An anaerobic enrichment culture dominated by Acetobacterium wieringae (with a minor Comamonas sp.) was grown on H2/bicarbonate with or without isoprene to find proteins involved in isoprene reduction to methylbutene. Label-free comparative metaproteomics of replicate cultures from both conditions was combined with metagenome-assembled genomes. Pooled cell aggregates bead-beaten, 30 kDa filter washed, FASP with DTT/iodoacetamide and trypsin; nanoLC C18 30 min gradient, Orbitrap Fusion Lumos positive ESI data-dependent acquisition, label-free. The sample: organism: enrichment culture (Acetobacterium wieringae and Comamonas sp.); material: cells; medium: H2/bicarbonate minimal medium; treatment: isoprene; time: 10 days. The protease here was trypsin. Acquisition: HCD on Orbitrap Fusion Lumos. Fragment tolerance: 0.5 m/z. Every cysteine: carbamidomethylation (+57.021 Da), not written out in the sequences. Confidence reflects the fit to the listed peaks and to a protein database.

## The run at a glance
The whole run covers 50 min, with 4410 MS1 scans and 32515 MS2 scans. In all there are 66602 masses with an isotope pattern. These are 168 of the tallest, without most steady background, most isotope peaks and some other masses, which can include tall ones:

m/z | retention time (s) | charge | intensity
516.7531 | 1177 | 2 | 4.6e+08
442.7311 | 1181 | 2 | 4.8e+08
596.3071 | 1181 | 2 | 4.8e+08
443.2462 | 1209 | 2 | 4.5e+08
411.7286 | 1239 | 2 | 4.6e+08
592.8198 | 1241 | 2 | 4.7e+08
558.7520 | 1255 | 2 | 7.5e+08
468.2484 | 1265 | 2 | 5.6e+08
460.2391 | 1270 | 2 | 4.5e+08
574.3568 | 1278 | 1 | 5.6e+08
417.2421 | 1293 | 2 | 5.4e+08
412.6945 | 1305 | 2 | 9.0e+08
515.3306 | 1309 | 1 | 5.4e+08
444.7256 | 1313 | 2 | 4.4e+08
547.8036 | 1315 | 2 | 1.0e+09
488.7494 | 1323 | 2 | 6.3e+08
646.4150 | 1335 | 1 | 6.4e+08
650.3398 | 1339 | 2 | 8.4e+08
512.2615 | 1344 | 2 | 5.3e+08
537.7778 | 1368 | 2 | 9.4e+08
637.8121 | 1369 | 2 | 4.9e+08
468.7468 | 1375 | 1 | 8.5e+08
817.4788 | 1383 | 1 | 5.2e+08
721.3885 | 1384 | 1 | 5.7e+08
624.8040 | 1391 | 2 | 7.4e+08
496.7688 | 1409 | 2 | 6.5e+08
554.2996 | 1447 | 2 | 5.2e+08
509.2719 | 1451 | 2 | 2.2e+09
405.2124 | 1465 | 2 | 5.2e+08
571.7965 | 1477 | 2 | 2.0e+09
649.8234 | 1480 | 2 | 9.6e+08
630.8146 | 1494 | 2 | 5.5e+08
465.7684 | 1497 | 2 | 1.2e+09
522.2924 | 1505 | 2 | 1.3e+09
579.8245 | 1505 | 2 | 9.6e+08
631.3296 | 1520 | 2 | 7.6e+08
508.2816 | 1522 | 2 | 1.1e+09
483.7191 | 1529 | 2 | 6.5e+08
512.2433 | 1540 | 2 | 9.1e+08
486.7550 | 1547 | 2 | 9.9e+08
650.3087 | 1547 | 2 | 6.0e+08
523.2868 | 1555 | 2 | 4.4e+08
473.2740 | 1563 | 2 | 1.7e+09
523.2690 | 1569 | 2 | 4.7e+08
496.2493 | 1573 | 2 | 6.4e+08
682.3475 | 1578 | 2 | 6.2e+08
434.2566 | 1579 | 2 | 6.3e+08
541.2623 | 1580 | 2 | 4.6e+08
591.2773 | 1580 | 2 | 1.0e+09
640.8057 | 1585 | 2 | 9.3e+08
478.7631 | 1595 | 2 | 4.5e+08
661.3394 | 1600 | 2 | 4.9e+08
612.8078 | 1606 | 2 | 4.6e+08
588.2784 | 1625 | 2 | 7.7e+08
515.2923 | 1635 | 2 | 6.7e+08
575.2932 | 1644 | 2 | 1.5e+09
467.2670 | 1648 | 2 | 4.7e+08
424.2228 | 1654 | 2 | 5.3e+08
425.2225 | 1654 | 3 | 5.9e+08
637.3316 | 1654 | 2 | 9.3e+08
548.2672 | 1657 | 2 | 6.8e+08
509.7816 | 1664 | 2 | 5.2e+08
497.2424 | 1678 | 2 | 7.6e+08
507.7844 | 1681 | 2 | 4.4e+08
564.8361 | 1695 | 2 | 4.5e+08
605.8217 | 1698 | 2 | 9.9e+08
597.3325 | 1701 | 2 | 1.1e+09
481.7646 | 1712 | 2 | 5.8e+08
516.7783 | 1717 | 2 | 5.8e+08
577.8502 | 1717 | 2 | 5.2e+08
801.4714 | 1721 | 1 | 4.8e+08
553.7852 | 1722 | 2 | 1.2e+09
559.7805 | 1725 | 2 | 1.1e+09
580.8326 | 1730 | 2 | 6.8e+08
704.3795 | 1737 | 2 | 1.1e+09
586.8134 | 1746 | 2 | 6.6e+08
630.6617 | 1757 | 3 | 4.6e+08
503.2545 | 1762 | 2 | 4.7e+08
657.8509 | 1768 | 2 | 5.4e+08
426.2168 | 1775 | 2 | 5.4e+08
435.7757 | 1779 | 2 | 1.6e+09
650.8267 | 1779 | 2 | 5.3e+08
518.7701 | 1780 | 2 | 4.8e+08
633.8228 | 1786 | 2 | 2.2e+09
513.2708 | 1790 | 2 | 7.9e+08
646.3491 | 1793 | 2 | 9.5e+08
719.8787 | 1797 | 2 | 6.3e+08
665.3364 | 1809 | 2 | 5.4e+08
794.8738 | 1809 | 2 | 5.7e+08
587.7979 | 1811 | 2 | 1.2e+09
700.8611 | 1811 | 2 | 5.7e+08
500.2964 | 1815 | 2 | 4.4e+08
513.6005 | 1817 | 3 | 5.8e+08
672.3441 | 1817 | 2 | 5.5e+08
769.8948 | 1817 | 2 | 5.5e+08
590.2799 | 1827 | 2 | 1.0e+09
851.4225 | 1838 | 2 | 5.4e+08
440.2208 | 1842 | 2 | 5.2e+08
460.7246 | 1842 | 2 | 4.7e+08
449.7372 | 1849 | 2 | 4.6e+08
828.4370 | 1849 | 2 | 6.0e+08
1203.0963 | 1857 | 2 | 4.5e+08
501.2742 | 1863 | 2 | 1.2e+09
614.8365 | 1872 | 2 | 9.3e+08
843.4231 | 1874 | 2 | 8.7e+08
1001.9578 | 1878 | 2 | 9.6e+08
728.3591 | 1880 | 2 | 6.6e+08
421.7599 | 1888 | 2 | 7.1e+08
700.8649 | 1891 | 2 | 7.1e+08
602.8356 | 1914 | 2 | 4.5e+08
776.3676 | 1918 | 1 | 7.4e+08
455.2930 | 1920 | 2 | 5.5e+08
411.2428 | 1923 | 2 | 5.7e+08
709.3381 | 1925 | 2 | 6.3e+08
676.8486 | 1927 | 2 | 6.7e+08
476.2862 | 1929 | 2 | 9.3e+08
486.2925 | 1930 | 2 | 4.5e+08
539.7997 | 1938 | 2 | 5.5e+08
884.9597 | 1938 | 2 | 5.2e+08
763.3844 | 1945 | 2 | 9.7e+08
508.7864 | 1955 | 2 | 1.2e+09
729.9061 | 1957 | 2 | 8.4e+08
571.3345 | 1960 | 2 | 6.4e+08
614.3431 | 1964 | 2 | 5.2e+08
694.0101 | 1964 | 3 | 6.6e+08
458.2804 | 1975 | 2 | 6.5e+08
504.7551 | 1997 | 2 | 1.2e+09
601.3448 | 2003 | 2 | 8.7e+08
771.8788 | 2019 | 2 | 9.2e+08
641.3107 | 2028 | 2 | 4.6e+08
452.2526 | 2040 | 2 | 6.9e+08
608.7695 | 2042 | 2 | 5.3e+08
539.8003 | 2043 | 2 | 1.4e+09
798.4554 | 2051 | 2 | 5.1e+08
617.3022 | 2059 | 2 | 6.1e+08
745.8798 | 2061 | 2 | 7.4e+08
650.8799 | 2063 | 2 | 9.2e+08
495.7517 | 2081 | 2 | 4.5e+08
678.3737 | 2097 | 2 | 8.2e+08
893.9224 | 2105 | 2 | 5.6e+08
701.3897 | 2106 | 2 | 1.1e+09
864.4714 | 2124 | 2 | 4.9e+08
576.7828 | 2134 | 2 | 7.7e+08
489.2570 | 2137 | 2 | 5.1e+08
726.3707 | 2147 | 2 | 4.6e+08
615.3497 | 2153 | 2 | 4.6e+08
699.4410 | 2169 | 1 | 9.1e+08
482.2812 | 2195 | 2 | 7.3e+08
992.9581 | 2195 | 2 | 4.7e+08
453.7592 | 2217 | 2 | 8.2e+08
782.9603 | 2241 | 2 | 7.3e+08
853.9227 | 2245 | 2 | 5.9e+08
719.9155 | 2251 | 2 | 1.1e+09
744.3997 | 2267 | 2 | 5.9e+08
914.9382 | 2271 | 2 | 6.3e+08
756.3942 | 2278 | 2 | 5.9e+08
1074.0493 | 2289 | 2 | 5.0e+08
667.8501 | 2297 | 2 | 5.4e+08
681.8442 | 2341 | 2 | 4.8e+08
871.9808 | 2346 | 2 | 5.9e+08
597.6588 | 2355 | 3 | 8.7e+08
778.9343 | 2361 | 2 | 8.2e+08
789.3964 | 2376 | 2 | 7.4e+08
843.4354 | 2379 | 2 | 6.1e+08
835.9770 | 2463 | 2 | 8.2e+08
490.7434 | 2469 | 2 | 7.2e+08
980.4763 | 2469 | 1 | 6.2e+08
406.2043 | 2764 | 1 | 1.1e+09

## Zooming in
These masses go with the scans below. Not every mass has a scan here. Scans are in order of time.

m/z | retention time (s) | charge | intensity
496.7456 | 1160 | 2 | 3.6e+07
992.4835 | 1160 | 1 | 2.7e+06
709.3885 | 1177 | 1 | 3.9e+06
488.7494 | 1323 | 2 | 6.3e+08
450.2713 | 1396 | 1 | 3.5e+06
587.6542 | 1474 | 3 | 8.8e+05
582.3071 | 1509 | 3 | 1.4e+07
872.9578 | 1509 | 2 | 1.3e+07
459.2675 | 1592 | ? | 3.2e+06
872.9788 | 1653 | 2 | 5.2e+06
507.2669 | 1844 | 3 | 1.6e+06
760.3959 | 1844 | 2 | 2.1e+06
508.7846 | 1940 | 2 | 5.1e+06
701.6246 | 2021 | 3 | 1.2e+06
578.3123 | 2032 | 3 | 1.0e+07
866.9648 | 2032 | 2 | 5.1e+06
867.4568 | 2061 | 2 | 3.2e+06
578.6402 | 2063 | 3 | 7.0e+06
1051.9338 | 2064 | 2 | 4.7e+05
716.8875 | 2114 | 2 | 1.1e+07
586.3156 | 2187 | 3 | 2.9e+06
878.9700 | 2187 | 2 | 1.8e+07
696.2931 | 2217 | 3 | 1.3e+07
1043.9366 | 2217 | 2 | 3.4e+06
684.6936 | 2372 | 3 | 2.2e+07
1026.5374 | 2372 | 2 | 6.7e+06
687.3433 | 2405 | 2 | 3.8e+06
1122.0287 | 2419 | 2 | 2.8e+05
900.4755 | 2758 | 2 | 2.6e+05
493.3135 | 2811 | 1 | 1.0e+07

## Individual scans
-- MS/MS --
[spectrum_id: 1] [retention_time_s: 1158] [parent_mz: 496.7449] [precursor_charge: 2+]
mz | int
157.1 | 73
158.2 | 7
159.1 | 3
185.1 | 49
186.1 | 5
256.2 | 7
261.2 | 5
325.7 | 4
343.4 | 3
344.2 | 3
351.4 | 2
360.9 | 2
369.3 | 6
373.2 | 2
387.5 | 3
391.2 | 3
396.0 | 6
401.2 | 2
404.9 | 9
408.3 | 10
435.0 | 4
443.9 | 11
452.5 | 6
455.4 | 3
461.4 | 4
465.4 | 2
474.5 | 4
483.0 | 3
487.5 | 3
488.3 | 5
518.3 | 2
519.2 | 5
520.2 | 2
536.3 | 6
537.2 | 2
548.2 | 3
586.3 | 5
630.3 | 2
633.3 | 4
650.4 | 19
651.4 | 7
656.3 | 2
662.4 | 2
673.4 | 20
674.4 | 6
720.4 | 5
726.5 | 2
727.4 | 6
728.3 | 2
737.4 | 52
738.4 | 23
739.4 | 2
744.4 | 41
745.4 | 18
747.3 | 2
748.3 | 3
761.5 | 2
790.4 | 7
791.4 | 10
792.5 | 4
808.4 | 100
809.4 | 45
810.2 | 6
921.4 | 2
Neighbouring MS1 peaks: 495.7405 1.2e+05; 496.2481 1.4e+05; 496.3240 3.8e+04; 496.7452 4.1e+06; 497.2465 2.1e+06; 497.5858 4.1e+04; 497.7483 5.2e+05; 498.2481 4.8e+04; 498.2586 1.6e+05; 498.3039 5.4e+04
Possible identities:
1) ALASNQM[Oxidation]NK (99%)
Peak labels: 808.4: y(7) | 157.1: a(2) | 737.4: y(6) | 185.1: b(2) | 809.4: y(7)+i | 738.4: y(6)+i | 650.4: y(5) | 408.3: y(3) | 791.4: y(7)-NH3 | 404.9: y(7)(2+) | 651.4: y(5)+i | 256.2: b(3) | 790.4: y(7)-H2O | 536.3: y(4) | 519.2: y(4)-NH3 | 261.2: y(2) | 720.4: y(6)-NH3 | 325.7: y(5)(2+) | 633.3: y(5)-NH3 | 792.5: y(7)-NH3+i | 391.2: y(3)-NH3 | 343.4: b(4) | 520.2: y(4)-NH3+i | 518.3: y(4)-H2O | 921.4: y(8) | 537.2: y(4)+i

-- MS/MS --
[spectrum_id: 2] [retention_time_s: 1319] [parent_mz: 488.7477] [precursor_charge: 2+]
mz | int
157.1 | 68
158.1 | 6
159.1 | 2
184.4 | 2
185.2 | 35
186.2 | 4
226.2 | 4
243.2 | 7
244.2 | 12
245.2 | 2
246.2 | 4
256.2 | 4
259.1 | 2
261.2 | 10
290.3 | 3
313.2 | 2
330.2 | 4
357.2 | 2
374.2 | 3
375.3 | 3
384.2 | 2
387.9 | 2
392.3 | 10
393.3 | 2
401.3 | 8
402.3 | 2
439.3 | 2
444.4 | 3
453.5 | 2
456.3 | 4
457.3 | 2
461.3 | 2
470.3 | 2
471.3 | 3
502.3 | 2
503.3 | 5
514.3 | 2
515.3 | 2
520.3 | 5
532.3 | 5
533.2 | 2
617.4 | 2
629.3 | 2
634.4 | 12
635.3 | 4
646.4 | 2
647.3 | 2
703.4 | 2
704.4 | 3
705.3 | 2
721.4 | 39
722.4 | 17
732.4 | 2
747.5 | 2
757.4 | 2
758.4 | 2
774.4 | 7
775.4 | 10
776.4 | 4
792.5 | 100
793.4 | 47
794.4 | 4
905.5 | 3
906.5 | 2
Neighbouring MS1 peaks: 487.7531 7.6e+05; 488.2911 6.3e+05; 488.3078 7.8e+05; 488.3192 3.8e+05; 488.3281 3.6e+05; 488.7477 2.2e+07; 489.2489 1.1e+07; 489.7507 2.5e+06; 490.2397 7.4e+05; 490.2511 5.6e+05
Against scan 1, this peptide measures about 15.99 Da lighter. The peaks in common include scan 1's b(2), b(3) and y(2). Shifted by that mass: scan 1's y(3) to 392.3, y(4) to 520.3, y(5) to 634.4, y(6) to 721.4, y(7) to 792.5.
Possible identities:
1) ALASNQMNK (99%)
Peak labels: 792.5: y(7) | 157.1: a(2) | 793.4: y(7)+i | 721.4: y(6) | 185.2: b(2) | 722.4: y(6)+i | 244.2: y(2)-NH3 | 634.4: y(5) | 392.3: y(3) | 261.2: y(2) | 775.4: y(7)-NH3 | 774.4: y(7)-H2O | 243.2: y(2)-H2O | 520.3: y(4) | 503.3: y(4)-NH3 | 635.3: y(5)+i | 256.2: b(3) | 776.4: y(7)-NH3+i | 375.3: y(3)-NH3 | 704.4: y(6)-NH3 | 905.5: y(8) | 374.2: y(3)-H2O | 439.3: b(5)-H2O | 617.4: y(5)-NH3 | 502.3: y(4)-H2O | 453.5: y(8)(2+) | 393.3: y(3)+i | 906.5: y(8)+i | 705.3: y(6)-NH3+i

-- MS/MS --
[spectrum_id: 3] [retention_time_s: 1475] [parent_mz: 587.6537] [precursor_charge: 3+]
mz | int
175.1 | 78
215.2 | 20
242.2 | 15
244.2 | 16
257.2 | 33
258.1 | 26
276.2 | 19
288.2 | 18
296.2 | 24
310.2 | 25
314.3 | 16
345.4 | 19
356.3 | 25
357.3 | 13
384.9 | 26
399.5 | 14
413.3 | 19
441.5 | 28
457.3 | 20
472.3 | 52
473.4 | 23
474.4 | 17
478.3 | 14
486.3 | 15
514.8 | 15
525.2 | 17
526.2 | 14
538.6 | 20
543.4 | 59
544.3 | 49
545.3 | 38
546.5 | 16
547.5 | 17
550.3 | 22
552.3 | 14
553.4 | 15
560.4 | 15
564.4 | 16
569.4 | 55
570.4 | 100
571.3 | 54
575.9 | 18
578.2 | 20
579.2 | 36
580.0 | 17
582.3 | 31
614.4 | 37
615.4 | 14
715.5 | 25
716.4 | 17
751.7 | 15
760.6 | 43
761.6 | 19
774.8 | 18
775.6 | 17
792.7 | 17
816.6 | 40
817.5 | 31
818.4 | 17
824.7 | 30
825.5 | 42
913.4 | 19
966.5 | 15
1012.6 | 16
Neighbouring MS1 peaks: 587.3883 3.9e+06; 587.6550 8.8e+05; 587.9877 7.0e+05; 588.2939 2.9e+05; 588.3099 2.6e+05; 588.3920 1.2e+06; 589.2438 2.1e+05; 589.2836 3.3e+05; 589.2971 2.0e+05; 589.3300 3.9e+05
Possible identities:
1) IKDKLEAM[Oxidation]TTAAPVEK (99%)
Peak labels: 543.4: y(5) | 472.3: y(4) | 760.6: y(14)(2+) | 816.6: y(8) | 614.4: y(6) | 582.3: y(11)(2+) | 824.7: y(15)(2+) | 715.5: y(7) | 550.3: y(15)(3+) | 276.2: y(2) | 514.8: b(9)-H2O(2+) | 242.2: b(2) | 615.4: y(6)+i

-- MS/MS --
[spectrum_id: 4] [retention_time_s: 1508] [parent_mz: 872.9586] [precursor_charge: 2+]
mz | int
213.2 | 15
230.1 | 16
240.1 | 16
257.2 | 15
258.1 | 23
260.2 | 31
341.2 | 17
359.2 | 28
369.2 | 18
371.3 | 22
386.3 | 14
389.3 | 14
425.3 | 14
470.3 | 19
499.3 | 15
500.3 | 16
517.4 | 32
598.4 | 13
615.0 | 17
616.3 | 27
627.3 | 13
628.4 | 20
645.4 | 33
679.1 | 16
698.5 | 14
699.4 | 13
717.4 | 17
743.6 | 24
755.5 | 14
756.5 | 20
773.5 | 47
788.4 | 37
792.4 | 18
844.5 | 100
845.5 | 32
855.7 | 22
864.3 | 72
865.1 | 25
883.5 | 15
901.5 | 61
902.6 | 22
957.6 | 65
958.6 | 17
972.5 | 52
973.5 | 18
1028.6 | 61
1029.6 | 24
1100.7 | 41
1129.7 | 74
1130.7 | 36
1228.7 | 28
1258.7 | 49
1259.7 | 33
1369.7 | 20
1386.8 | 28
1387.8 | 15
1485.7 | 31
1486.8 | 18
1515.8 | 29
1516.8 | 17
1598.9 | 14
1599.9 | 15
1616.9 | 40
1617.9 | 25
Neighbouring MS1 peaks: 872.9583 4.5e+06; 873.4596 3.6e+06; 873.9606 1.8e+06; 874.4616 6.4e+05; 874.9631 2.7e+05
Possible identities:
1) KTEQETALAQQQEIK (99%)
Peak labels: 844.5: y(7) | 1129.7: y(10) | 864.3: p-H2O(2+) | 957.6: y(8) | 1028.6: y(9) | 901.5: b(8) | 972.5: b(9) | 1258.7: y(11) | 773.5: y(6) | 1100.7: b(10) | 1616.9: y(14) | 788.4: b(7) | 1130.7: y(10)+i | 645.4: y(5) | 1259.7: y(11)+i | 517.4: y(4) | 845.5: y(7)+i | 260.2: y(2) | 1485.7: b(13) | 1515.8: y(13) | 1386.8: y(12) | 359.2: b(3) | 1228.7: b(11) | 616.3: b(5) | 1617.9: y(14)+i | 1029.6: y(9)+i | 743.6: b(13)(2+) | 371.3: y(3)-H2O | 902.6: b(8)+i | 1369.7: y(12)-NH3 | 756.5: y(6)-NH3 | 628.4: y(5)-NH3 | 470.3: b(4)-NH3 | 973.5: b(9)+i | 1486.8: b(13)+i | 958.6: y(8)+i | 1516.8: y(13)+i | 717.4: b(6) | 341.2: b(3)-H2O | 615.0: b(11)(2+) | 500.3: y(4)-NH3 | 230.1: b(2) | 679.1: b(12)(2+) | 499.3: y(4)-H2O | 1387.8: y(12)+i | 883.5: b(8)-H2O | 1599.9: b(14)+i | 213.2: b(2)-NH3 | 389.3: y(3) | 755.5: y(6)-H2O | 1598.9: b(14) | 598.4: b(5)-H2O | 627.3: y(5)-H2O

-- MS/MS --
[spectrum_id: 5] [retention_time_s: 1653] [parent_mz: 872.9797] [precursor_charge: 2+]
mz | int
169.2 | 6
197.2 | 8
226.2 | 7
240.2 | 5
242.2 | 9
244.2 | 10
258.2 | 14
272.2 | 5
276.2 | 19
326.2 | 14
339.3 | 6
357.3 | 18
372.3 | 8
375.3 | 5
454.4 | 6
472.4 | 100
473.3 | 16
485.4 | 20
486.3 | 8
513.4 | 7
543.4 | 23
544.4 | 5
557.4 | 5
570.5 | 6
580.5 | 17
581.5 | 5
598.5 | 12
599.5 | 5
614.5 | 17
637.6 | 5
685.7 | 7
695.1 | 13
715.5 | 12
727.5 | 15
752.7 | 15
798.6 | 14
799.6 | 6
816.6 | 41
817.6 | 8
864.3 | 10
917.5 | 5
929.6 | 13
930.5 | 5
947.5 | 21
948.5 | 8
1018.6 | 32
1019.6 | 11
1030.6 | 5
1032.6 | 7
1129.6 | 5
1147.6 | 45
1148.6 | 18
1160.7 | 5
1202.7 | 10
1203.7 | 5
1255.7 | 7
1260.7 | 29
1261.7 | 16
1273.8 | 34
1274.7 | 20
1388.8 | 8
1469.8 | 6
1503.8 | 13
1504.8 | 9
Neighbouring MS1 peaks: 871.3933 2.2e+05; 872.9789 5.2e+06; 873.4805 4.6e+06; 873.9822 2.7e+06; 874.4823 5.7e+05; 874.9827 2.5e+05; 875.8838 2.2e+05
Relative to scan 3, the neutral mass is about 15.99 Da lighter. Shared peaks include that scan's b(2), y(2), y(4), y(5), y(6), y(7) and y(8). Moved by the same mass, divided by the ion's charge: scan 3's y(14)(2+) to 752.7.
Possible identities:
1) IKDKLEAMTTAAPVEK (99%)
Peak labels: 472.4: y(4) | 1147.6: y(11) | 816.6: y(8) | 1273.8: b(12) | 1018.6: y(10) | 1260.7: y(12) | 543.4: y(5) | 947.5: y(9) | 485.4: b(4) | 1274.7: b(12)+i | 276.2: y(2) | 357.3: b(3) | 1148.6: y(11)+i | 580.5: b(5)-H2O | 614.5: y(6) | 1261.7: y(12)+i | 473.3: y(4)+i | 752.7: y(14)(2+) | 727.5: b(6) | 258.2: y(2)-H2O | 798.6: b(7) | 1503.8: y(14) | 929.6: b(8) | 695.1: y(13)(2+) | 598.5: b(5) | 715.5: y(7) | 1019.6: y(10)+i | 864.3: p-H2O(2+) | 1202.7: b(11) | 242.2: b(2) | 1504.8: y(14)+i | 948.5: y(9)+i | 817.6: y(8)+i | 1388.8: y(13) | 486.3: b(4)+i | 1255.7: b(12)-H2O | 570.5: a(5) | 799.6: b(7)+i | 1469.8: b(14) | 339.3: b(3)-H2O | 454.4: y(4)-H2O | 1030.6: b(9) | 1203.7: b(11)+i | 375.3: y(3) | 599.5: b(5)+i | 637.6: b(12)(2+) | 1129.6: y(11)-H2O | 544.4: y(5)+i

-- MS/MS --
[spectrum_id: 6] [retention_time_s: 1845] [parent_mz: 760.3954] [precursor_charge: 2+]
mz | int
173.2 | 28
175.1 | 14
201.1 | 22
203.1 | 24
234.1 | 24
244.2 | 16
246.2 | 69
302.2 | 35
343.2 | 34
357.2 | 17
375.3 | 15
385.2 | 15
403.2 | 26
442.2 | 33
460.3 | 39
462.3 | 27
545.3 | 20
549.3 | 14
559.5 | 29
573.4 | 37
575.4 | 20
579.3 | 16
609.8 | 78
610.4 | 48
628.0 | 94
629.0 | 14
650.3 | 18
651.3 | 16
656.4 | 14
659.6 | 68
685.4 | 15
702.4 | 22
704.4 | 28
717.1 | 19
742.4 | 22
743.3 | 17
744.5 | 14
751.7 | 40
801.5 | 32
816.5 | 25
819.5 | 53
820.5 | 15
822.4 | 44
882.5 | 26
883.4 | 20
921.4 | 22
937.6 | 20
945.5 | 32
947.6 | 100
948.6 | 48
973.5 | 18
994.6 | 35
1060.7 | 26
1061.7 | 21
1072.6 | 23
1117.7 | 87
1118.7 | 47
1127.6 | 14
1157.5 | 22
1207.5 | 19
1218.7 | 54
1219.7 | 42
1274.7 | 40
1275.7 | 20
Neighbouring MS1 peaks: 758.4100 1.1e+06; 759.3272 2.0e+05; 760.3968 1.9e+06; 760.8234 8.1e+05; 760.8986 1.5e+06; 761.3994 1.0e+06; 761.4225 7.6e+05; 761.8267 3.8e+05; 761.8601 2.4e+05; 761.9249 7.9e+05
Possible identities:
1) SDVTGIKDELSEVK (99%)
Peak labels: 947.6: y(8) | 1117.7: y(10) | 609.8: y(11)(2+) | 246.2: y(2) | 659.6: y(12)(2+) | 1218.7: y(11) | 819.5: y(7) | 948.6: y(8)+i | 1118.7: y(10)+i | 1219.7: y(11)+i | 751.7: p-H2O(2+) | 1274.7: b(12) | 460.3: b(5) | 573.4: b(6) | 302.2: b(3) | 442.2: b(5)-H2O | 945.5: b(9) | 559.5: y(10)(2+) | 704.4: y(6) | 462.3: y(4) | 403.2: b(4) | 1060.7: y(9) | 816.5: b(8) | 203.1: b(2) | 1061.7: y(9)+i | 545.3: a(6) | 575.4: y(5) | 1275.7: b(12)+i | 717.1: y(13)(2+) | 357.2: y(3)-H2O | 820.5: y(7)+i | 375.3: y(3) | 385.2: b(4)-H2O | 1127.6: b(11)-H2O | 175.1: a(2)

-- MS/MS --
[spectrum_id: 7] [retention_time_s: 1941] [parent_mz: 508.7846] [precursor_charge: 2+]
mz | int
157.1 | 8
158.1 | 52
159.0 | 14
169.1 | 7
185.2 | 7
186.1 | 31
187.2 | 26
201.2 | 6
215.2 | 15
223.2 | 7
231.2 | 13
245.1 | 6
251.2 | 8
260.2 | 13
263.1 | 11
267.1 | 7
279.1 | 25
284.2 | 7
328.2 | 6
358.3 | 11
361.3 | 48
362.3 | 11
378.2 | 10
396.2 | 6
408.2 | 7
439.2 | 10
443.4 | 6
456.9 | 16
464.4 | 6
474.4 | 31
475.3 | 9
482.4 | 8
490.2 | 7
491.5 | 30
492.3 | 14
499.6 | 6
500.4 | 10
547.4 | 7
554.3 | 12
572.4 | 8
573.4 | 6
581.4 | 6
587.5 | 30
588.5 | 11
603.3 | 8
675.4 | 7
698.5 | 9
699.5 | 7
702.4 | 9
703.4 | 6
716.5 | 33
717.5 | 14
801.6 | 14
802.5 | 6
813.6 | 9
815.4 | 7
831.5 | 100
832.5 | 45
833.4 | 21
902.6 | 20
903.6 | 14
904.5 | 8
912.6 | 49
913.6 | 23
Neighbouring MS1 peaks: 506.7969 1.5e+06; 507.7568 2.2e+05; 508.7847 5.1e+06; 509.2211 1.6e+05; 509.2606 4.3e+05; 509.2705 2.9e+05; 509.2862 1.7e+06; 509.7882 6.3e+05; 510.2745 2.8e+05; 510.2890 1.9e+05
Possible identities:
1) NADELITLK (99%)
Peak labels: 831.5: y(7) | 158.1: a(2) | 361.3: y(3) | 832.5: y(7)+i | 716.5: y(6) | 474.4: y(4) | 186.1: b(2) | 587.5: y(5) | 902.6: y(8) | 717.5: y(6)+i | 903.6: y(8)+i | 260.2: y(2) | 588.5: y(5)+i | 362.3: y(3)+i | 475.3: y(4)+i | 698.5: y(6)-H2O | 169.1: b(2)-NH3 | 284.2: b(3)-NH3

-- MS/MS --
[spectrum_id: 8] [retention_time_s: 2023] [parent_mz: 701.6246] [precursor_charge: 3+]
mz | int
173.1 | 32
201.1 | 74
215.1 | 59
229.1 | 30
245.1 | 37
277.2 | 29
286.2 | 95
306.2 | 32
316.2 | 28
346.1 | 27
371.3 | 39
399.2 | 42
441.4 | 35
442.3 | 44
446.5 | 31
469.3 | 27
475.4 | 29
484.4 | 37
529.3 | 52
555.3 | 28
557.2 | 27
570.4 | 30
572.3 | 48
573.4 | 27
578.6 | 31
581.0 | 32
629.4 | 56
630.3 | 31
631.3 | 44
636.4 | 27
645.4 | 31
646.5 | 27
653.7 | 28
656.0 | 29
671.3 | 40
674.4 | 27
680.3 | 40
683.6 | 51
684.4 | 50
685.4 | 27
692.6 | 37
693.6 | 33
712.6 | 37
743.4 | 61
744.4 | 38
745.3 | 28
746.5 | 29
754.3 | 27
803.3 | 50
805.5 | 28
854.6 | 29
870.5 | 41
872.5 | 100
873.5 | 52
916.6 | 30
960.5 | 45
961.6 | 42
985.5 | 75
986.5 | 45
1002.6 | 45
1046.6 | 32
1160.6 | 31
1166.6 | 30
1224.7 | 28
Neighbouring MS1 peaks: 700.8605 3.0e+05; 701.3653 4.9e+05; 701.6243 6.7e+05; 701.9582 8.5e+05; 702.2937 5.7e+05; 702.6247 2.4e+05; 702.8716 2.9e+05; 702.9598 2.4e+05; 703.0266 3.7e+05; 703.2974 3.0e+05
Possible identities:
1) EAYADEAEMFQM[Oxidation]VHEMR (55%)
2) EAYADEAEM[Oxidation]FQMVHEMR (35%)
Positional isomers that this scan does not fully resolve.
Peak labels, taking the likeliest candidate: 201.1: b(2) | 572.3: y(4) | 870.5: y(14)(2+) | 671.3: y(5) | 306.2: y(2) | 173.1: a(2) | 581.0: y(14)(3+) | 570.4: b(10)-H2O(2+) | 555.3: y(4)-NH3 | 1224.7: y(9) | 346.1: b(3)-H2O | 557.2: y(13)(3+)

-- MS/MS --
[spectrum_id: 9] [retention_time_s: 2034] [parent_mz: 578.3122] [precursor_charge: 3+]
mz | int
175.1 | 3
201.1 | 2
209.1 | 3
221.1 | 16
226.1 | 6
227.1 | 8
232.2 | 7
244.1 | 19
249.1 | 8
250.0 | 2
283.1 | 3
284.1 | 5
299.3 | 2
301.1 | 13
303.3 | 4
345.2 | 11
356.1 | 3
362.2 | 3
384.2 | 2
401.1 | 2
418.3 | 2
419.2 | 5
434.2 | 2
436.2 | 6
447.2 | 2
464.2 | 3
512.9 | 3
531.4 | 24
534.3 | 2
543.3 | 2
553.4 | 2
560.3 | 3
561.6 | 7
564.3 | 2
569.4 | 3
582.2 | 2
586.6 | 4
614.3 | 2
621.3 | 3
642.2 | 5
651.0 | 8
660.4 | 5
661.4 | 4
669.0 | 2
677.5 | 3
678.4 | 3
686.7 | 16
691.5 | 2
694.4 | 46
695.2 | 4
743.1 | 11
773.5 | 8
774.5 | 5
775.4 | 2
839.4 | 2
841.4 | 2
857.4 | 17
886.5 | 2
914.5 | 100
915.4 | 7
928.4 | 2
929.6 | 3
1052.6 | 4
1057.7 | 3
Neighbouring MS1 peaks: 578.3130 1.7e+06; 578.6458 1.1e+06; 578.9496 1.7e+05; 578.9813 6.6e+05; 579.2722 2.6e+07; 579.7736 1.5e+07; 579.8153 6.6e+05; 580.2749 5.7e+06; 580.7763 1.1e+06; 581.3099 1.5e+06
Possible identities:
1) TFIAENGNILEIDKR (99%)
Peak labels: 531.4: y(4) | 686.7: y(12)(2+) | 221.1: a(2) | 345.2: b(3)-NH3 | 743.1: y(13)(2+) | 773.5: y(6) | 651.0: y(11)(2+) | 249.1: b(2) | 660.4: y(5) | 774.5: y(6)+i | 303.3: y(2) | 586.6: y(10)(2+) | 1057.7: y(9) | 362.2: b(3) | 175.1: y(1) | 418.3: y(3) | 886.5: y(7)

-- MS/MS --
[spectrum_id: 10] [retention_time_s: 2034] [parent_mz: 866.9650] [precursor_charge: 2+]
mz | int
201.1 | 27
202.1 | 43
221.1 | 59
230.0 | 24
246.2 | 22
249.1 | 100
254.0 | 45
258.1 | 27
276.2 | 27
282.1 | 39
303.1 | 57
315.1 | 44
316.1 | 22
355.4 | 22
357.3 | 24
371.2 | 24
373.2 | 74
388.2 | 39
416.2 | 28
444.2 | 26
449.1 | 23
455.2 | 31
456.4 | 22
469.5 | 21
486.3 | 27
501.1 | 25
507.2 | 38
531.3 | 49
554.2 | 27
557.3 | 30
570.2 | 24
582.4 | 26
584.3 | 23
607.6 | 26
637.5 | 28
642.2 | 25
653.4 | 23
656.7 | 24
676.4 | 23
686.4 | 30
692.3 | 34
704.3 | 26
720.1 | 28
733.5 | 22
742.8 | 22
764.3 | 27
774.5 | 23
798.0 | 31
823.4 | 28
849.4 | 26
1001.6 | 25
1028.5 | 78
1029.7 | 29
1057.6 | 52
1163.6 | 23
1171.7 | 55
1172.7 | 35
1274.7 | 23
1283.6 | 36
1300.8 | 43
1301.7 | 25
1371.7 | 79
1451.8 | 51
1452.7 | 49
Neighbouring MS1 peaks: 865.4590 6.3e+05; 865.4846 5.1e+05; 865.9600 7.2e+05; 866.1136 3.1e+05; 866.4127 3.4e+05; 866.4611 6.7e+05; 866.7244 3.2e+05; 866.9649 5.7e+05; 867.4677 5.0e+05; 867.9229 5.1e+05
Same neutral mass as scan 9, in a different charge state and at about the same time. Shared peaks include that scan's b(2), y(2), y(4), y(9) and y(12)(2+).
Possible identities:
1) TFIAENGNILEIDKR (99%)
Peak labels: 249.1: b(2) | 1371.7: y(12) | 221.1: a(2) | 303.1: y(2) | 1171.7: y(10) | 1057.6: y(9) | 531.3: y(4) | 1300.8: y(11) | 1172.7: y(10)+i | 686.4: y(12)(2+) | 1301.7: y(11)+i | 676.4: b(6) | 733.5: b(7)

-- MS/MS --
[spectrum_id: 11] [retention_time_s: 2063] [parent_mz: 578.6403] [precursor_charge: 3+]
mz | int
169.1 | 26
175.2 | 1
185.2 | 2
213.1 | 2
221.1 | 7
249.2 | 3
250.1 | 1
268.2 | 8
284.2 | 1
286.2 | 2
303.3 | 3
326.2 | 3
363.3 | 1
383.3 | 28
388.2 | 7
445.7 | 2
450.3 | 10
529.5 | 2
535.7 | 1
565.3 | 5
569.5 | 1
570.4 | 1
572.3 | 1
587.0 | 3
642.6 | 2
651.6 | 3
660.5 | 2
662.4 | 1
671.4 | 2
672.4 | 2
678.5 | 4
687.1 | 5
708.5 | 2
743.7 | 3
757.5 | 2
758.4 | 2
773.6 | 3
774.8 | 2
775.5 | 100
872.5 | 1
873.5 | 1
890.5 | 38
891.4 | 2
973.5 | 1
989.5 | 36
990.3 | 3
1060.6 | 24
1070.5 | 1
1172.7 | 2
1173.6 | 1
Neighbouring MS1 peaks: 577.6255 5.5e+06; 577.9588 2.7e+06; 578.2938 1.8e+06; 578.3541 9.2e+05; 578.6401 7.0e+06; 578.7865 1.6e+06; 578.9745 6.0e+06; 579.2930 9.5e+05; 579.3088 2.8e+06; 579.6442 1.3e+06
Compared with scan 9, the neutral mass is about 0.98 Da heavier. The peaks in common include that scan's b(2), y(2), y(5), y(6), y(10)(2+) and y(12)(2+).
Possible identities:
1) TFIAEN[Deamidated]GNILEIDKR (80%)
2) TFIAENGN[Deamidated]ILEIDKR (5%)
3) something else (15%)
Positional isomers that this scan does not fully resolve.
Peak labels, taking the likeliest candidate: 221.1: a(2) | 687.1: y(12)(2+) | 587.0: y(10)(2+) | 249.2: b(2) | 773.6: y(6) | 651.6: y(11)(2+) | 303.3: y(2) | 743.7: y(13)(2+) | 660.5: y(5)

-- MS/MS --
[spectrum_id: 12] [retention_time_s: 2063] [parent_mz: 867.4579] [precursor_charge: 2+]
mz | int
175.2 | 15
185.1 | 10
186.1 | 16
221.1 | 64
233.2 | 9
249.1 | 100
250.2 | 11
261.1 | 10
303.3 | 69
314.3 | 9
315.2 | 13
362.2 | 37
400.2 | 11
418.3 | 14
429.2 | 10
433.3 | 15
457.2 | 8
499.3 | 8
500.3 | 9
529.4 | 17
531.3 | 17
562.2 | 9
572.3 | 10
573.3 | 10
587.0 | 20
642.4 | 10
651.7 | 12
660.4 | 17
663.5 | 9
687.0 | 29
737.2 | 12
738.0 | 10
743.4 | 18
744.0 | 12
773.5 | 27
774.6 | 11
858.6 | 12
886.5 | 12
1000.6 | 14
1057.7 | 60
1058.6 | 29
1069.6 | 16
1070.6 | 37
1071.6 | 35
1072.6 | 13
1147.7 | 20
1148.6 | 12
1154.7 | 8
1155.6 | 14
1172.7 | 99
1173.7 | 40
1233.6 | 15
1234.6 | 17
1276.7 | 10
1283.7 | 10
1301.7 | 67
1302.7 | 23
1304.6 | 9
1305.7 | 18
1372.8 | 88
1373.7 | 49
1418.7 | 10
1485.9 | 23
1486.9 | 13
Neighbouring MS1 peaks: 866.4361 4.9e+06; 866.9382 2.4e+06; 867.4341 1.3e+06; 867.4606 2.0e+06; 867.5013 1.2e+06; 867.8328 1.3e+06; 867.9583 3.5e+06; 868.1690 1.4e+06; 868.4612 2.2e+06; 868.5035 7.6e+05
Against scan 10, the neutral mass is about 0.99 Da heavier. Shared peaks include scan 10's b(2), y(2), y(4) and y(9).
Possible identities:
1) TFIAEN[Deamidated]GNILEIDKR (98%)
Peak labels: 249.1: b(2) | 1172.7: y(10) | 1372.8: y(12) | 303.3: y(2) | 1301.7: y(11) | 221.1: a(2) | 1057.7: y(9) | 1373.7: y(12)+i | 1173.7: y(10)+i | 362.2: b(3) | 1058.6: y(9)+i | 687.0: y(12)(2+) | 773.5: y(6) | 1485.9: y(13) | 1302.7: y(11)+i | 587.0: y(10)(2+) | 743.4: y(13)(2+) | 531.3: y(4) | 529.4: y(9)(2+) | 660.4: y(5) | 433.3: b(4) | 175.2: y(1) | 418.3: y(3) | 1000.6: y(8) | 1155.6: y(10)-NH3 | 1486.9: y(13)+i | 858.6: p-H2O(2+) | 886.5: y(7) | 400.2: y(3)-H2O | 774.6: y(6)+i | 1283.7: y(11)-H2O | 642.4: y(5)-H2O or y(11)-H2O(2+) | 562.2: b(5)

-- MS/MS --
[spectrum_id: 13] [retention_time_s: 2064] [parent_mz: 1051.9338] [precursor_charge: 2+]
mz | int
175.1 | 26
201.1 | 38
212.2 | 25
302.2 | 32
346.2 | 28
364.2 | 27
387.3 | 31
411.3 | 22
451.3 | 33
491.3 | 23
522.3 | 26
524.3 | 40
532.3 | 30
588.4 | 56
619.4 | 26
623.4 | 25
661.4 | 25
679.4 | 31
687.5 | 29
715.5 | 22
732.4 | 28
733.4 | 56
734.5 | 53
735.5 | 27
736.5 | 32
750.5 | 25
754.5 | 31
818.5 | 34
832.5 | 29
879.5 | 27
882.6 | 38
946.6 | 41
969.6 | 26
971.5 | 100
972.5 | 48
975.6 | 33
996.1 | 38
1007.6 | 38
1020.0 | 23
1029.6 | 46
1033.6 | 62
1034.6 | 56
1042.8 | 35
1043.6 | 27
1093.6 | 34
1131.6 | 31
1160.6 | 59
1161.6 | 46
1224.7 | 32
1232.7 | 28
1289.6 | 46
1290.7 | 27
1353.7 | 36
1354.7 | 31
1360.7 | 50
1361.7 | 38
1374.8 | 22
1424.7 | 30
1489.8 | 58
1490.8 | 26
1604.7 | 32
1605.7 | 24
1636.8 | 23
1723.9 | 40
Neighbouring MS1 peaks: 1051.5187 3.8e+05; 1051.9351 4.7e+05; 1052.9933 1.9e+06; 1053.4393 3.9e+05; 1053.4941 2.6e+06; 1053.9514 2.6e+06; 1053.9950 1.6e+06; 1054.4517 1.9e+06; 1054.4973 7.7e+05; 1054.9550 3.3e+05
Possible identities:
1) EAYADEAEMFQMVHEM[Oxidation]R (99%)
Peak labels: 588.4: y(4) | 946.6: y(7) | 201.1: b(2) | 1353.7: y(10) | 1042.8: p-H2O(2+) | 818.5: y(6) | 1093.6: y(8) | 451.3: y(3) | 1224.7: y(9) | 1354.7: y(10)+i | 679.4: b(6) | 532.3: b(5)-H2O | 1424.7: y(11) | 687.5: y(5) | 732.4: b(7)-H2O | 346.2: b(3)-H2O | 364.2: b(3) | 879.5: b(8) | 175.1: y(1) | 522.3: a(5) | 750.5: b(7) | 661.4: b(6)-H2O

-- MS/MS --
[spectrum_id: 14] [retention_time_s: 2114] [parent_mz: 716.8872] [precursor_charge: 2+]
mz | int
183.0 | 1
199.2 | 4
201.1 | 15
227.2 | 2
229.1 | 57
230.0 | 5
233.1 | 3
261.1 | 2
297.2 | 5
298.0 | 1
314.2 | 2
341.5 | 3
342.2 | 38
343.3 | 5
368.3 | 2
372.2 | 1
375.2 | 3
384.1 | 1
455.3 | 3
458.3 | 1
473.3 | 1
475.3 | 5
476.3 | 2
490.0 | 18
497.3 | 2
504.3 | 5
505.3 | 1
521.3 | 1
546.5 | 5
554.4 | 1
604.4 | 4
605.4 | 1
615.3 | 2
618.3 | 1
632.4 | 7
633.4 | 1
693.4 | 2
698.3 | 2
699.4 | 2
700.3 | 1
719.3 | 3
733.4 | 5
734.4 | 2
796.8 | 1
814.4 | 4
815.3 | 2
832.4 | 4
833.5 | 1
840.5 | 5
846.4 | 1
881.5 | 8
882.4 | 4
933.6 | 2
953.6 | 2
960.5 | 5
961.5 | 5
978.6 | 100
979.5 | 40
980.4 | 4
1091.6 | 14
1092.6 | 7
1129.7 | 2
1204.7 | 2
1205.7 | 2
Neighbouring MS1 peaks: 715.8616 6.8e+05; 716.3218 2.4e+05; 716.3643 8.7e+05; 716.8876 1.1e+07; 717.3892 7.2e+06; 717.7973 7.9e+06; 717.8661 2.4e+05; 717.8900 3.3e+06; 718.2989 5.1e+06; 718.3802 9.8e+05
Possible identities:
1) DLLLPYNEQTVK (99%)
Peak labels: 978.6: y(8) | 229.1: b(2) | 979.5: y(8)+i | 342.2: b(3) | 490.0: y(8)(2+) | 201.1: a(2) | 1091.6: y(9) | 881.5: y(7) | 1092.6: y(9)+i | 546.5: y(9)(2+) | 961.5: y(8)-NH3 | 960.5: y(8)-H2O | 475.3: y(4) | 882.4: y(7)+i | 604.4: y(5) | 455.3: b(4) | 1204.7: y(10) | 1205.7: y(10)+i | 476.3: y(4)+i | 605.4: y(5)+i

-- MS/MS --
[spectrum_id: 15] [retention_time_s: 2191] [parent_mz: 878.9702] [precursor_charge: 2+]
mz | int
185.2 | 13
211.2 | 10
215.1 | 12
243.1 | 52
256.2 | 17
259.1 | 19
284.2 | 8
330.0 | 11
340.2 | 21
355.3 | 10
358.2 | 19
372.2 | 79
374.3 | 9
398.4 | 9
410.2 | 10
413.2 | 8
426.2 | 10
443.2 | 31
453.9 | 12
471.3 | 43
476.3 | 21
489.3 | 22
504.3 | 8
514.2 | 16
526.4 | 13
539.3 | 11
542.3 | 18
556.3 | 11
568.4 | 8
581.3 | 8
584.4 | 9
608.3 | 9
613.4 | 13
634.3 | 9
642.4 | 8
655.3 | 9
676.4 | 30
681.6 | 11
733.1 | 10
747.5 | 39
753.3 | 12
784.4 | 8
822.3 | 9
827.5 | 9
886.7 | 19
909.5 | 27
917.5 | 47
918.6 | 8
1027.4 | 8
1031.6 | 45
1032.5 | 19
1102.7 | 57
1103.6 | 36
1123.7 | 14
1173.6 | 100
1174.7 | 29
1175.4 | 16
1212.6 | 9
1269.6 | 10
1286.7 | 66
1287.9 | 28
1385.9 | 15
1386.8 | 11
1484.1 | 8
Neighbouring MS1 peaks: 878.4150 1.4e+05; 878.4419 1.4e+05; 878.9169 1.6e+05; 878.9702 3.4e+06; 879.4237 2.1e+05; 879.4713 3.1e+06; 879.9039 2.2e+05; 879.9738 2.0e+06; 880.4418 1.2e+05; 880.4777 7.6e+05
Possible identities:
1) IEEVLAANGIASLEEAK (99%)
Peak labels: 1173.6: y(12) | 372.2: b(3) | 1286.7: y(13) | 1102.7: y(11) | 243.1: b(2) | 917.5: y(9) | 1031.6: y(10) | 471.3: b(4) | 747.5: y(7) | 1103.6: y(11)+i | 443.2: a(4) | 676.4: y(6) | 1174.7: y(12)+i | 1287.9: y(13)+i | 476.3: y(4) | 1032.5: y(10)+i | 1385.9: y(14) | 215.1: a(2) | 556.3: a(5) | 1386.8: y(14)+i | 655.3: b(6) | 584.4: b(5) | 918.6: y(9)+i

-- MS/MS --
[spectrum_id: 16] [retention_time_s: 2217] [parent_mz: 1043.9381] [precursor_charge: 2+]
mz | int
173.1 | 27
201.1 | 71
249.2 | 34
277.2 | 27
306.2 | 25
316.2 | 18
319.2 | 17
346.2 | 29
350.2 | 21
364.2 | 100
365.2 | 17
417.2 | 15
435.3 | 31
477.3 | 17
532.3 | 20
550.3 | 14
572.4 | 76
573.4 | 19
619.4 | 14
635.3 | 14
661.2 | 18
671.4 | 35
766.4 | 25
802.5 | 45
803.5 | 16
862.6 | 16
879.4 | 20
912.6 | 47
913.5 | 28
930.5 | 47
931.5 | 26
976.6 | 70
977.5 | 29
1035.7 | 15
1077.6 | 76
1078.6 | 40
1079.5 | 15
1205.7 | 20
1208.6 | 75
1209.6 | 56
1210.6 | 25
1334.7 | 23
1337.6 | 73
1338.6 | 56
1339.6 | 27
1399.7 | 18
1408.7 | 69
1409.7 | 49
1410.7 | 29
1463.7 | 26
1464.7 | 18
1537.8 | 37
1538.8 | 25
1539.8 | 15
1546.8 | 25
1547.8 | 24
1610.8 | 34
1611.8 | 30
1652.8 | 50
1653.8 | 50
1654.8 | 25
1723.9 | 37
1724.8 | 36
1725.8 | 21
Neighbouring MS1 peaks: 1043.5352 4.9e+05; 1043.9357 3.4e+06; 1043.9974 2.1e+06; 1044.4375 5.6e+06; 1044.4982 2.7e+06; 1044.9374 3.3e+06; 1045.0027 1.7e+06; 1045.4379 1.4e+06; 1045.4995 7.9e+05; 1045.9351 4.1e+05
Relative to scan 13, this peptide measures about 15.99 Da lighter. Recurring here: scan 13's b(2), b(3) and b(8). Moved by the same mass: scan 13's y(4) to 572.4, y(5) to 671.4, y(6) to 802.5, y(7) to 930.5, y(8) to 1077.6.
Possible identities:
1) EAYADEAEMFQMVHEMR (99%)
Peak labels: 364.2: b(3) | 1077.6: y(8) | 572.4: y(4) | 1208.6: y(9) | 1337.6: y(10) | 201.1: b(2) | 1408.7: y(11) | 1338.6: y(10)+i | 1209.6: y(9)+i | 1653.8: y(13)+i | 1652.8: y(13) | 1409.7: y(11)+i | 930.5: y(7) | 802.5: y(6) | 1078.6: y(8)+i | 1723.9: y(14) | 1537.8: y(12) | 1724.8: y(14)+i | 671.4: y(5) | 435.3: y(3) or b(4) | 346.2: b(3)-H2O | 173.1: a(2) | 931.5: y(7)+i | 306.2: y(2) | 1538.8: y(12)+i | 532.3: b(5)-H2O | 879.4: b(8) | 573.4: y(4)+i | 661.2: b(6)-H2O | 365.2: b(3)+i | 862.6: y(14)(2+) | 803.5: y(6)+i | 417.2: b(4)-H2O or y(3)-H2O | 550.3: b(5)

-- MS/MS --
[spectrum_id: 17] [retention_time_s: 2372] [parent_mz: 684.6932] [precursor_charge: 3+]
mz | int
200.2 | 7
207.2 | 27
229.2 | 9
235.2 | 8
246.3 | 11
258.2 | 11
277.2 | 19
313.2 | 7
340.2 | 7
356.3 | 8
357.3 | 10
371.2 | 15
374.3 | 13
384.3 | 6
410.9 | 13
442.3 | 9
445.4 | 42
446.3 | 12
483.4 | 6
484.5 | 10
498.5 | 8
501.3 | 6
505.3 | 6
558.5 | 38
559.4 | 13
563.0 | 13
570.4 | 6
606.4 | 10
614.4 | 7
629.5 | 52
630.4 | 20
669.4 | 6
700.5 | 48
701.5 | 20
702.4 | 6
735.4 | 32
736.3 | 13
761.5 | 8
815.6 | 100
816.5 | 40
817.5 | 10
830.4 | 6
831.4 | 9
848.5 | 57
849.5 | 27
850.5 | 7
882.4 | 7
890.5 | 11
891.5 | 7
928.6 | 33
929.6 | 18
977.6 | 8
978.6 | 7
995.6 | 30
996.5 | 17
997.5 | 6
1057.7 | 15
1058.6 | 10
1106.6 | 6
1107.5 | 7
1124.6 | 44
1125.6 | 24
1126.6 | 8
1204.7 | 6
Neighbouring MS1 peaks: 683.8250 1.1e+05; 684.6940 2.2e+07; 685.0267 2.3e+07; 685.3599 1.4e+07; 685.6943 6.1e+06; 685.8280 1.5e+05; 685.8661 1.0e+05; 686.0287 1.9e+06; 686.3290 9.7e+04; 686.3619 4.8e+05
Possible identities:
1) SFDKQELFEIDAAIAQVK (99%)
Peak labels: 815.6: y(8) | 848.5: b(7) | 629.5: y(6) | 700.5: y(7) | 1124.6: b(9) | 445.4: y(4) | 816.5: y(8)+i | 558.5: y(5) | 928.6: y(9) | 735.4: b(6) | 995.6: b(8) | 849.5: b(7)+i | 207.2: a(2) | 1125.6: b(9)+i | 630.4: y(6)+i | 701.5: y(7)+i | 929.6: y(9)+i | 996.5: b(8)+i | 1057.7: y(10) | 563.0: b(9)(2+) | 736.3: b(6)+i | 374.3: y(3) | 559.4: y(5)+i | 446.3: y(4)+i | 246.3: y(2) | 357.3: y(3)-NH3 | 606.4: b(5) | 1058.6: y(10)+i | 229.2: y(2)-NH3 | 977.6: b(8)-H2O | 235.2: b(2) | 356.3: y(3)-H2O | 498.5: b(8)(2+) | 1107.5: b(9)-NH3 | 1106.6: b(9)-H2O | 830.4: b(7)-H2O | 1204.7: y(11)

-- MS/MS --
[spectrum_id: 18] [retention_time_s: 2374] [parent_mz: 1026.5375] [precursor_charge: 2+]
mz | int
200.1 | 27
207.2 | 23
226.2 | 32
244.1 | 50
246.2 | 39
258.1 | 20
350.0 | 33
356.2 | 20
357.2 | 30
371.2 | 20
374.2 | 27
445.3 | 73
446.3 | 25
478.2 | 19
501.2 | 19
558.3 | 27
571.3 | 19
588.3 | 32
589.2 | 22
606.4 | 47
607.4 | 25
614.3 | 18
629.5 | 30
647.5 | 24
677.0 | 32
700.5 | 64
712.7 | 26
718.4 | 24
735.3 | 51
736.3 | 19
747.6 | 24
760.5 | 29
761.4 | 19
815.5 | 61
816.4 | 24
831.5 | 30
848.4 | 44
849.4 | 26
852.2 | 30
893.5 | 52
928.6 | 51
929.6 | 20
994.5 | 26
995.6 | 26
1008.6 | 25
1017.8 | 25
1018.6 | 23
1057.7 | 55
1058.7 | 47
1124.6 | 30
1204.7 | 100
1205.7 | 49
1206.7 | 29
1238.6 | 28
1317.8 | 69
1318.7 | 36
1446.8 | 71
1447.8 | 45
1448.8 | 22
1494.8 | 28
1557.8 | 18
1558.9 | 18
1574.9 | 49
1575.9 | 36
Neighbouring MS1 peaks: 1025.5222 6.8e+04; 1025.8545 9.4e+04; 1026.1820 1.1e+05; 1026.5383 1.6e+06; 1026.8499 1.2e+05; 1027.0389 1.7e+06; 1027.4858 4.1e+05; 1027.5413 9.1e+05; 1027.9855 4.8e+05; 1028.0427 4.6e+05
The same neutral mass as scan 17, in a different charge state and at about the same time. Recurring here: scan 17's y(4), y(5), y(6), y(7), y(8), y(9), y(10) and y(11).
Possible identities:
1) SFDKQELFEIDAAIAQVK (99%)
Peak labels: 1204.7: y(11) | 445.3: y(4) | 1446.8: y(13) | 1317.8: y(12) | 700.5: y(7) | 815.5: y(8) | 1057.7: y(10) | 735.3: b(6) | 928.6: y(9) | 1574.9: y(14) | 1205.7: y(11)+i | 606.4: b(5) | 1447.8: y(13)+i | 848.4: b(7) | 246.2: y(2) | 1318.7: y(12)+i | 1575.9: y(14)+i | 350.0: b(3) | 588.3: b(5)-H2O | 677.0: b(11)(2+) | 357.2: y(3)-NH3 | 629.5: y(6) | 852.2: y(15)(2+) | 1124.6: b(9) | 831.5: b(7)-NH3 | 1494.8: b(13) | 558.3: y(5) | 374.2: y(3) | 995.6: b(8) | 712.7: b(12)(2+) | 849.4: b(7)+i | 1017.8: p-H2O(2+) | 446.3: y(4)+i | 607.4: b(5)+i | 816.4: y(8)+i | 718.4: b(6)-NH3 | 207.2: a(2) | 356.2: y(3)-H2O | 929.6: y(9)+i | 736.3: b(6)+i | 478.2: b(4) | 1557.8: y(14)-NH3 | 1558.9: y(14)-NH3+i

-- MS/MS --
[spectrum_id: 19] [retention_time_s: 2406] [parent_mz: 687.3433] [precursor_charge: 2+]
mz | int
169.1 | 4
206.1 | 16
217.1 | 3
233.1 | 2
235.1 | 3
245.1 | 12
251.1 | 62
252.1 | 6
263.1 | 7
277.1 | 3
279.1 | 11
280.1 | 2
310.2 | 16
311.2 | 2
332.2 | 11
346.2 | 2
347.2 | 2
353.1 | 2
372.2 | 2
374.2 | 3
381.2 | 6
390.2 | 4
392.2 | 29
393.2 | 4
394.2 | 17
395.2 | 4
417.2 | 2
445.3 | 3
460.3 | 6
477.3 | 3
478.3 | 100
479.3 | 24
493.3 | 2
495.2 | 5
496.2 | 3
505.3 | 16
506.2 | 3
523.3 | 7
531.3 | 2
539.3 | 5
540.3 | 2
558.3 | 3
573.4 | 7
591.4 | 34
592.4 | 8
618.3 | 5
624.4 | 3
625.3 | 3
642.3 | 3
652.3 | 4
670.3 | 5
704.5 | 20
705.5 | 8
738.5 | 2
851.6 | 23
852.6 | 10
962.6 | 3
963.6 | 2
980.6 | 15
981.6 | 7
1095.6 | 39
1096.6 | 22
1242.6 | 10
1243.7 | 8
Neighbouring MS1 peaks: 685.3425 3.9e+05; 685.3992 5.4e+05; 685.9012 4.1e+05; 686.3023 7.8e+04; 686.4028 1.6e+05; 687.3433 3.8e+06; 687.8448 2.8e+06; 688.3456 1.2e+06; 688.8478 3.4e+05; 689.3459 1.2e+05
Possible identities:
1) MFDEFILPAYK (99%)
Peak labels: 478.3: y(4) | 251.1: a(2) | 1095.6: y(9) | 591.4: y(5) | 479.3: y(4)+i | 851.6: y(7) | 1096.6: y(9)+i | 704.5: y(6) | 394.2: b(3) | 310.2: y(2) | 505.3: b(4)-H2O | 980.6: y(8) | 279.1: b(2) | 852.6: y(7)+i | 1242.6: y(10) | 705.5: y(6)+i | 1243.7: y(10)+i | 592.4: y(5)+i | 523.3: b(4) | 981.6: y(8)+i | 573.4: y(5)-H2O | 381.2: y(3) | 460.3: y(4)-H2O | 495.2: a(4) | 670.3: b(5) | 395.2: b(3)+i | 652.3: b(5)-H2O | 642.3: a(5) | 962.6: y(8)-H2O

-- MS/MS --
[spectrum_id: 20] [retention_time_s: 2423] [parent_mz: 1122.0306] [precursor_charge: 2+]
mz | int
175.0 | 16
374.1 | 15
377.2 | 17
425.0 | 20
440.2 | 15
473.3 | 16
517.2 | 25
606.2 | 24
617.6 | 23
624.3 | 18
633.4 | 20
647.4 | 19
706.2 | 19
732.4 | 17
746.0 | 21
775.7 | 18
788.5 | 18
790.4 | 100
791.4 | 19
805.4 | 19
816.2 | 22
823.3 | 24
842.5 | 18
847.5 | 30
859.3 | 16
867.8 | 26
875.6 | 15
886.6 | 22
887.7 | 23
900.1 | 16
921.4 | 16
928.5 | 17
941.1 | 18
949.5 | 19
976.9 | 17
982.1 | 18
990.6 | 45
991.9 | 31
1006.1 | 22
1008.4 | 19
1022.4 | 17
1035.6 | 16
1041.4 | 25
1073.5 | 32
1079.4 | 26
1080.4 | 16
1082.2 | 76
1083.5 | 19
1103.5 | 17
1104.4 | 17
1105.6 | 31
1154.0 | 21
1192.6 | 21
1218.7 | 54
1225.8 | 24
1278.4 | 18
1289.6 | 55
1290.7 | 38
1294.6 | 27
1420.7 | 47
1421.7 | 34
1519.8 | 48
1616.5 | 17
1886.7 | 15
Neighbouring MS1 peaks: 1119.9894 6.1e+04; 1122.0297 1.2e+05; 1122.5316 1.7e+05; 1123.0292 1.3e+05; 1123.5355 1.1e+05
Possible identities:
1) FTQESMVMAIDSIPSTMQAR (99%)
Peak labels: 790.4: y(7) | 1289.6: y(12) | 1218.7: y(11) | 1519.8: y(14) | 1420.7: y(13) | 990.6: y(9) | 1290.7: y(12)+i | 1421.7: y(13)+i | 1105.6: y(10) | 606.2: y(5) | 823.3: b(7) | 706.2: b(6)-H2O | 791.4: y(7)+i | 1008.4: b(9)-NH3 | 805.4: b(7)-H2O | 377.2: b(3) | 175.0: y(1) | 374.1: y(3)

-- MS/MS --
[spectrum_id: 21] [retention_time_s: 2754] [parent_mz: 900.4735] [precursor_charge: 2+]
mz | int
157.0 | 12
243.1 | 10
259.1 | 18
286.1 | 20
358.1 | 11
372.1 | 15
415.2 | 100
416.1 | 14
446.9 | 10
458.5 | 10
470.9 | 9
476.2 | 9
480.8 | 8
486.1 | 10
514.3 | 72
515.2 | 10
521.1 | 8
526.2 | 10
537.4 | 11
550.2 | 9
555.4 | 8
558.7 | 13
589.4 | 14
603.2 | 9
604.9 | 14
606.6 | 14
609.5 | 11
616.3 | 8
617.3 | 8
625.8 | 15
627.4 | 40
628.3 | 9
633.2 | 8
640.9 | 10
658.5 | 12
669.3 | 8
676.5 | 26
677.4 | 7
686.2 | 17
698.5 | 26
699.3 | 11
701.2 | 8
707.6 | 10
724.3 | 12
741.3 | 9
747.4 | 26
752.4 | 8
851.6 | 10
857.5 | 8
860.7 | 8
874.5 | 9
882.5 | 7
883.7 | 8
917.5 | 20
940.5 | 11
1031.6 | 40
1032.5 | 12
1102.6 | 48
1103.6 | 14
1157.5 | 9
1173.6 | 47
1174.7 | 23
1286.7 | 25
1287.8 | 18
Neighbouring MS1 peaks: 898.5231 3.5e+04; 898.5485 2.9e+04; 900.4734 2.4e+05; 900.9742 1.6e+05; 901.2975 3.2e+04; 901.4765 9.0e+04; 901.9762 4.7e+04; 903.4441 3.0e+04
Relative to scan 15, this peptide measures about 43.01 Da heavier. Recurring here: that scan's y(4), y(6), y(7), y(9), y(10), y(11), y(12) and y(13). Moved by the same mass: scan 15's b(2) to 286.1, b(3) to 415.2, b(4) to 514.3, b(5) to 627.4, b(6) to 698.5.
Possible identities:
1) [Carbamyl]-IEEVLAANGIASLEEAK (90%)
Peak labels: 415.2: b(3) | 514.3: b(4) | 1102.6: y(11) | 1173.6: y(12) | 627.4: b(5) | 1031.6: y(10) | 698.5: b(6) | 747.4: y(7) | 676.5: y(6) | 1286.7: y(13) | 1174.7: y(12)+i | 286.1: b(2) | 917.5: y(9) | 1287.8: y(13)+i | 1103.6: y(11)+i | 589.4: y(5) | 416.1: b(3)+i | 1032.5: y(10)+i | 940.5: b(9) | 699.3: b(6)+i | 515.2: b(4)+i | 476.2: y(4) | 628.3: b(5)+i | 752.4: b(7)-NH3 | 860.7: y(8) | 677.4: y(6)+i

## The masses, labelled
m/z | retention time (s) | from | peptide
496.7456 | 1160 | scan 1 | ALASNQM[Oxidation]NK
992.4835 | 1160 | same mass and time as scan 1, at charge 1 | ALASNQM[Oxidation]NK
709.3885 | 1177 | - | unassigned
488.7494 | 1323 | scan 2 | ALASNQMNK
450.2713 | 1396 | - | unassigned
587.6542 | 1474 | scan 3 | IKDKLEAM[Oxidation]TTAAPVEK
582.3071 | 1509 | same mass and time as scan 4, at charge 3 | KTEQETALAQQQEIK
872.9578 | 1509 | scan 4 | KTEQETALAQQQEIK
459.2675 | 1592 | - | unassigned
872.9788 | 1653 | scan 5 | IKDKLEAMTTAAPVEK
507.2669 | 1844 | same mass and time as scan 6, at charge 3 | SDVTGIKDELSEVK
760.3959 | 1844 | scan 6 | SDVTGIKDELSEVK
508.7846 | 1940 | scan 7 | NADELITLK
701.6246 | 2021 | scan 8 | EAYADEAEMFQM[Oxidation]VHEMR (site uncertain)
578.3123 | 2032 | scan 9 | TFIAENGNILEIDKR
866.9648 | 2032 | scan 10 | TFIAENGNILEIDKR
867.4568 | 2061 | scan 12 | TFIAEN[Deamidated]GNILEIDKR
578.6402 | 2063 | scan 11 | TFIAEN[Deamidated]GNILEIDKR (site uncertain)
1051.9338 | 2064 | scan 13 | EAYADEAEMFQMVHEM[Oxidation]R
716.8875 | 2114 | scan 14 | DLLLPYNEQTVK
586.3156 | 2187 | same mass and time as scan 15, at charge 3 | IEEVLAANGIASLEEAK
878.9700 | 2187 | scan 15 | IEEVLAANGIASLEEAK
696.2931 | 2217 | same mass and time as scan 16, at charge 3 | EAYADEAEMFQMVHEMR
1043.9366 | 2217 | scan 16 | EAYADEAEMFQMVHEMR
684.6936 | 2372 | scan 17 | SFDKQELFEIDAAIAQVK
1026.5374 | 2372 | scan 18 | SFDKQELFEIDAAIAQVK
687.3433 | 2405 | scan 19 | MFDEFILPAYK
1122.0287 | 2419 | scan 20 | FTQESMVMAIDSIPSTMQAR
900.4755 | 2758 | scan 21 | [Carbamyl]-IEEVLAANGIASLEEAK
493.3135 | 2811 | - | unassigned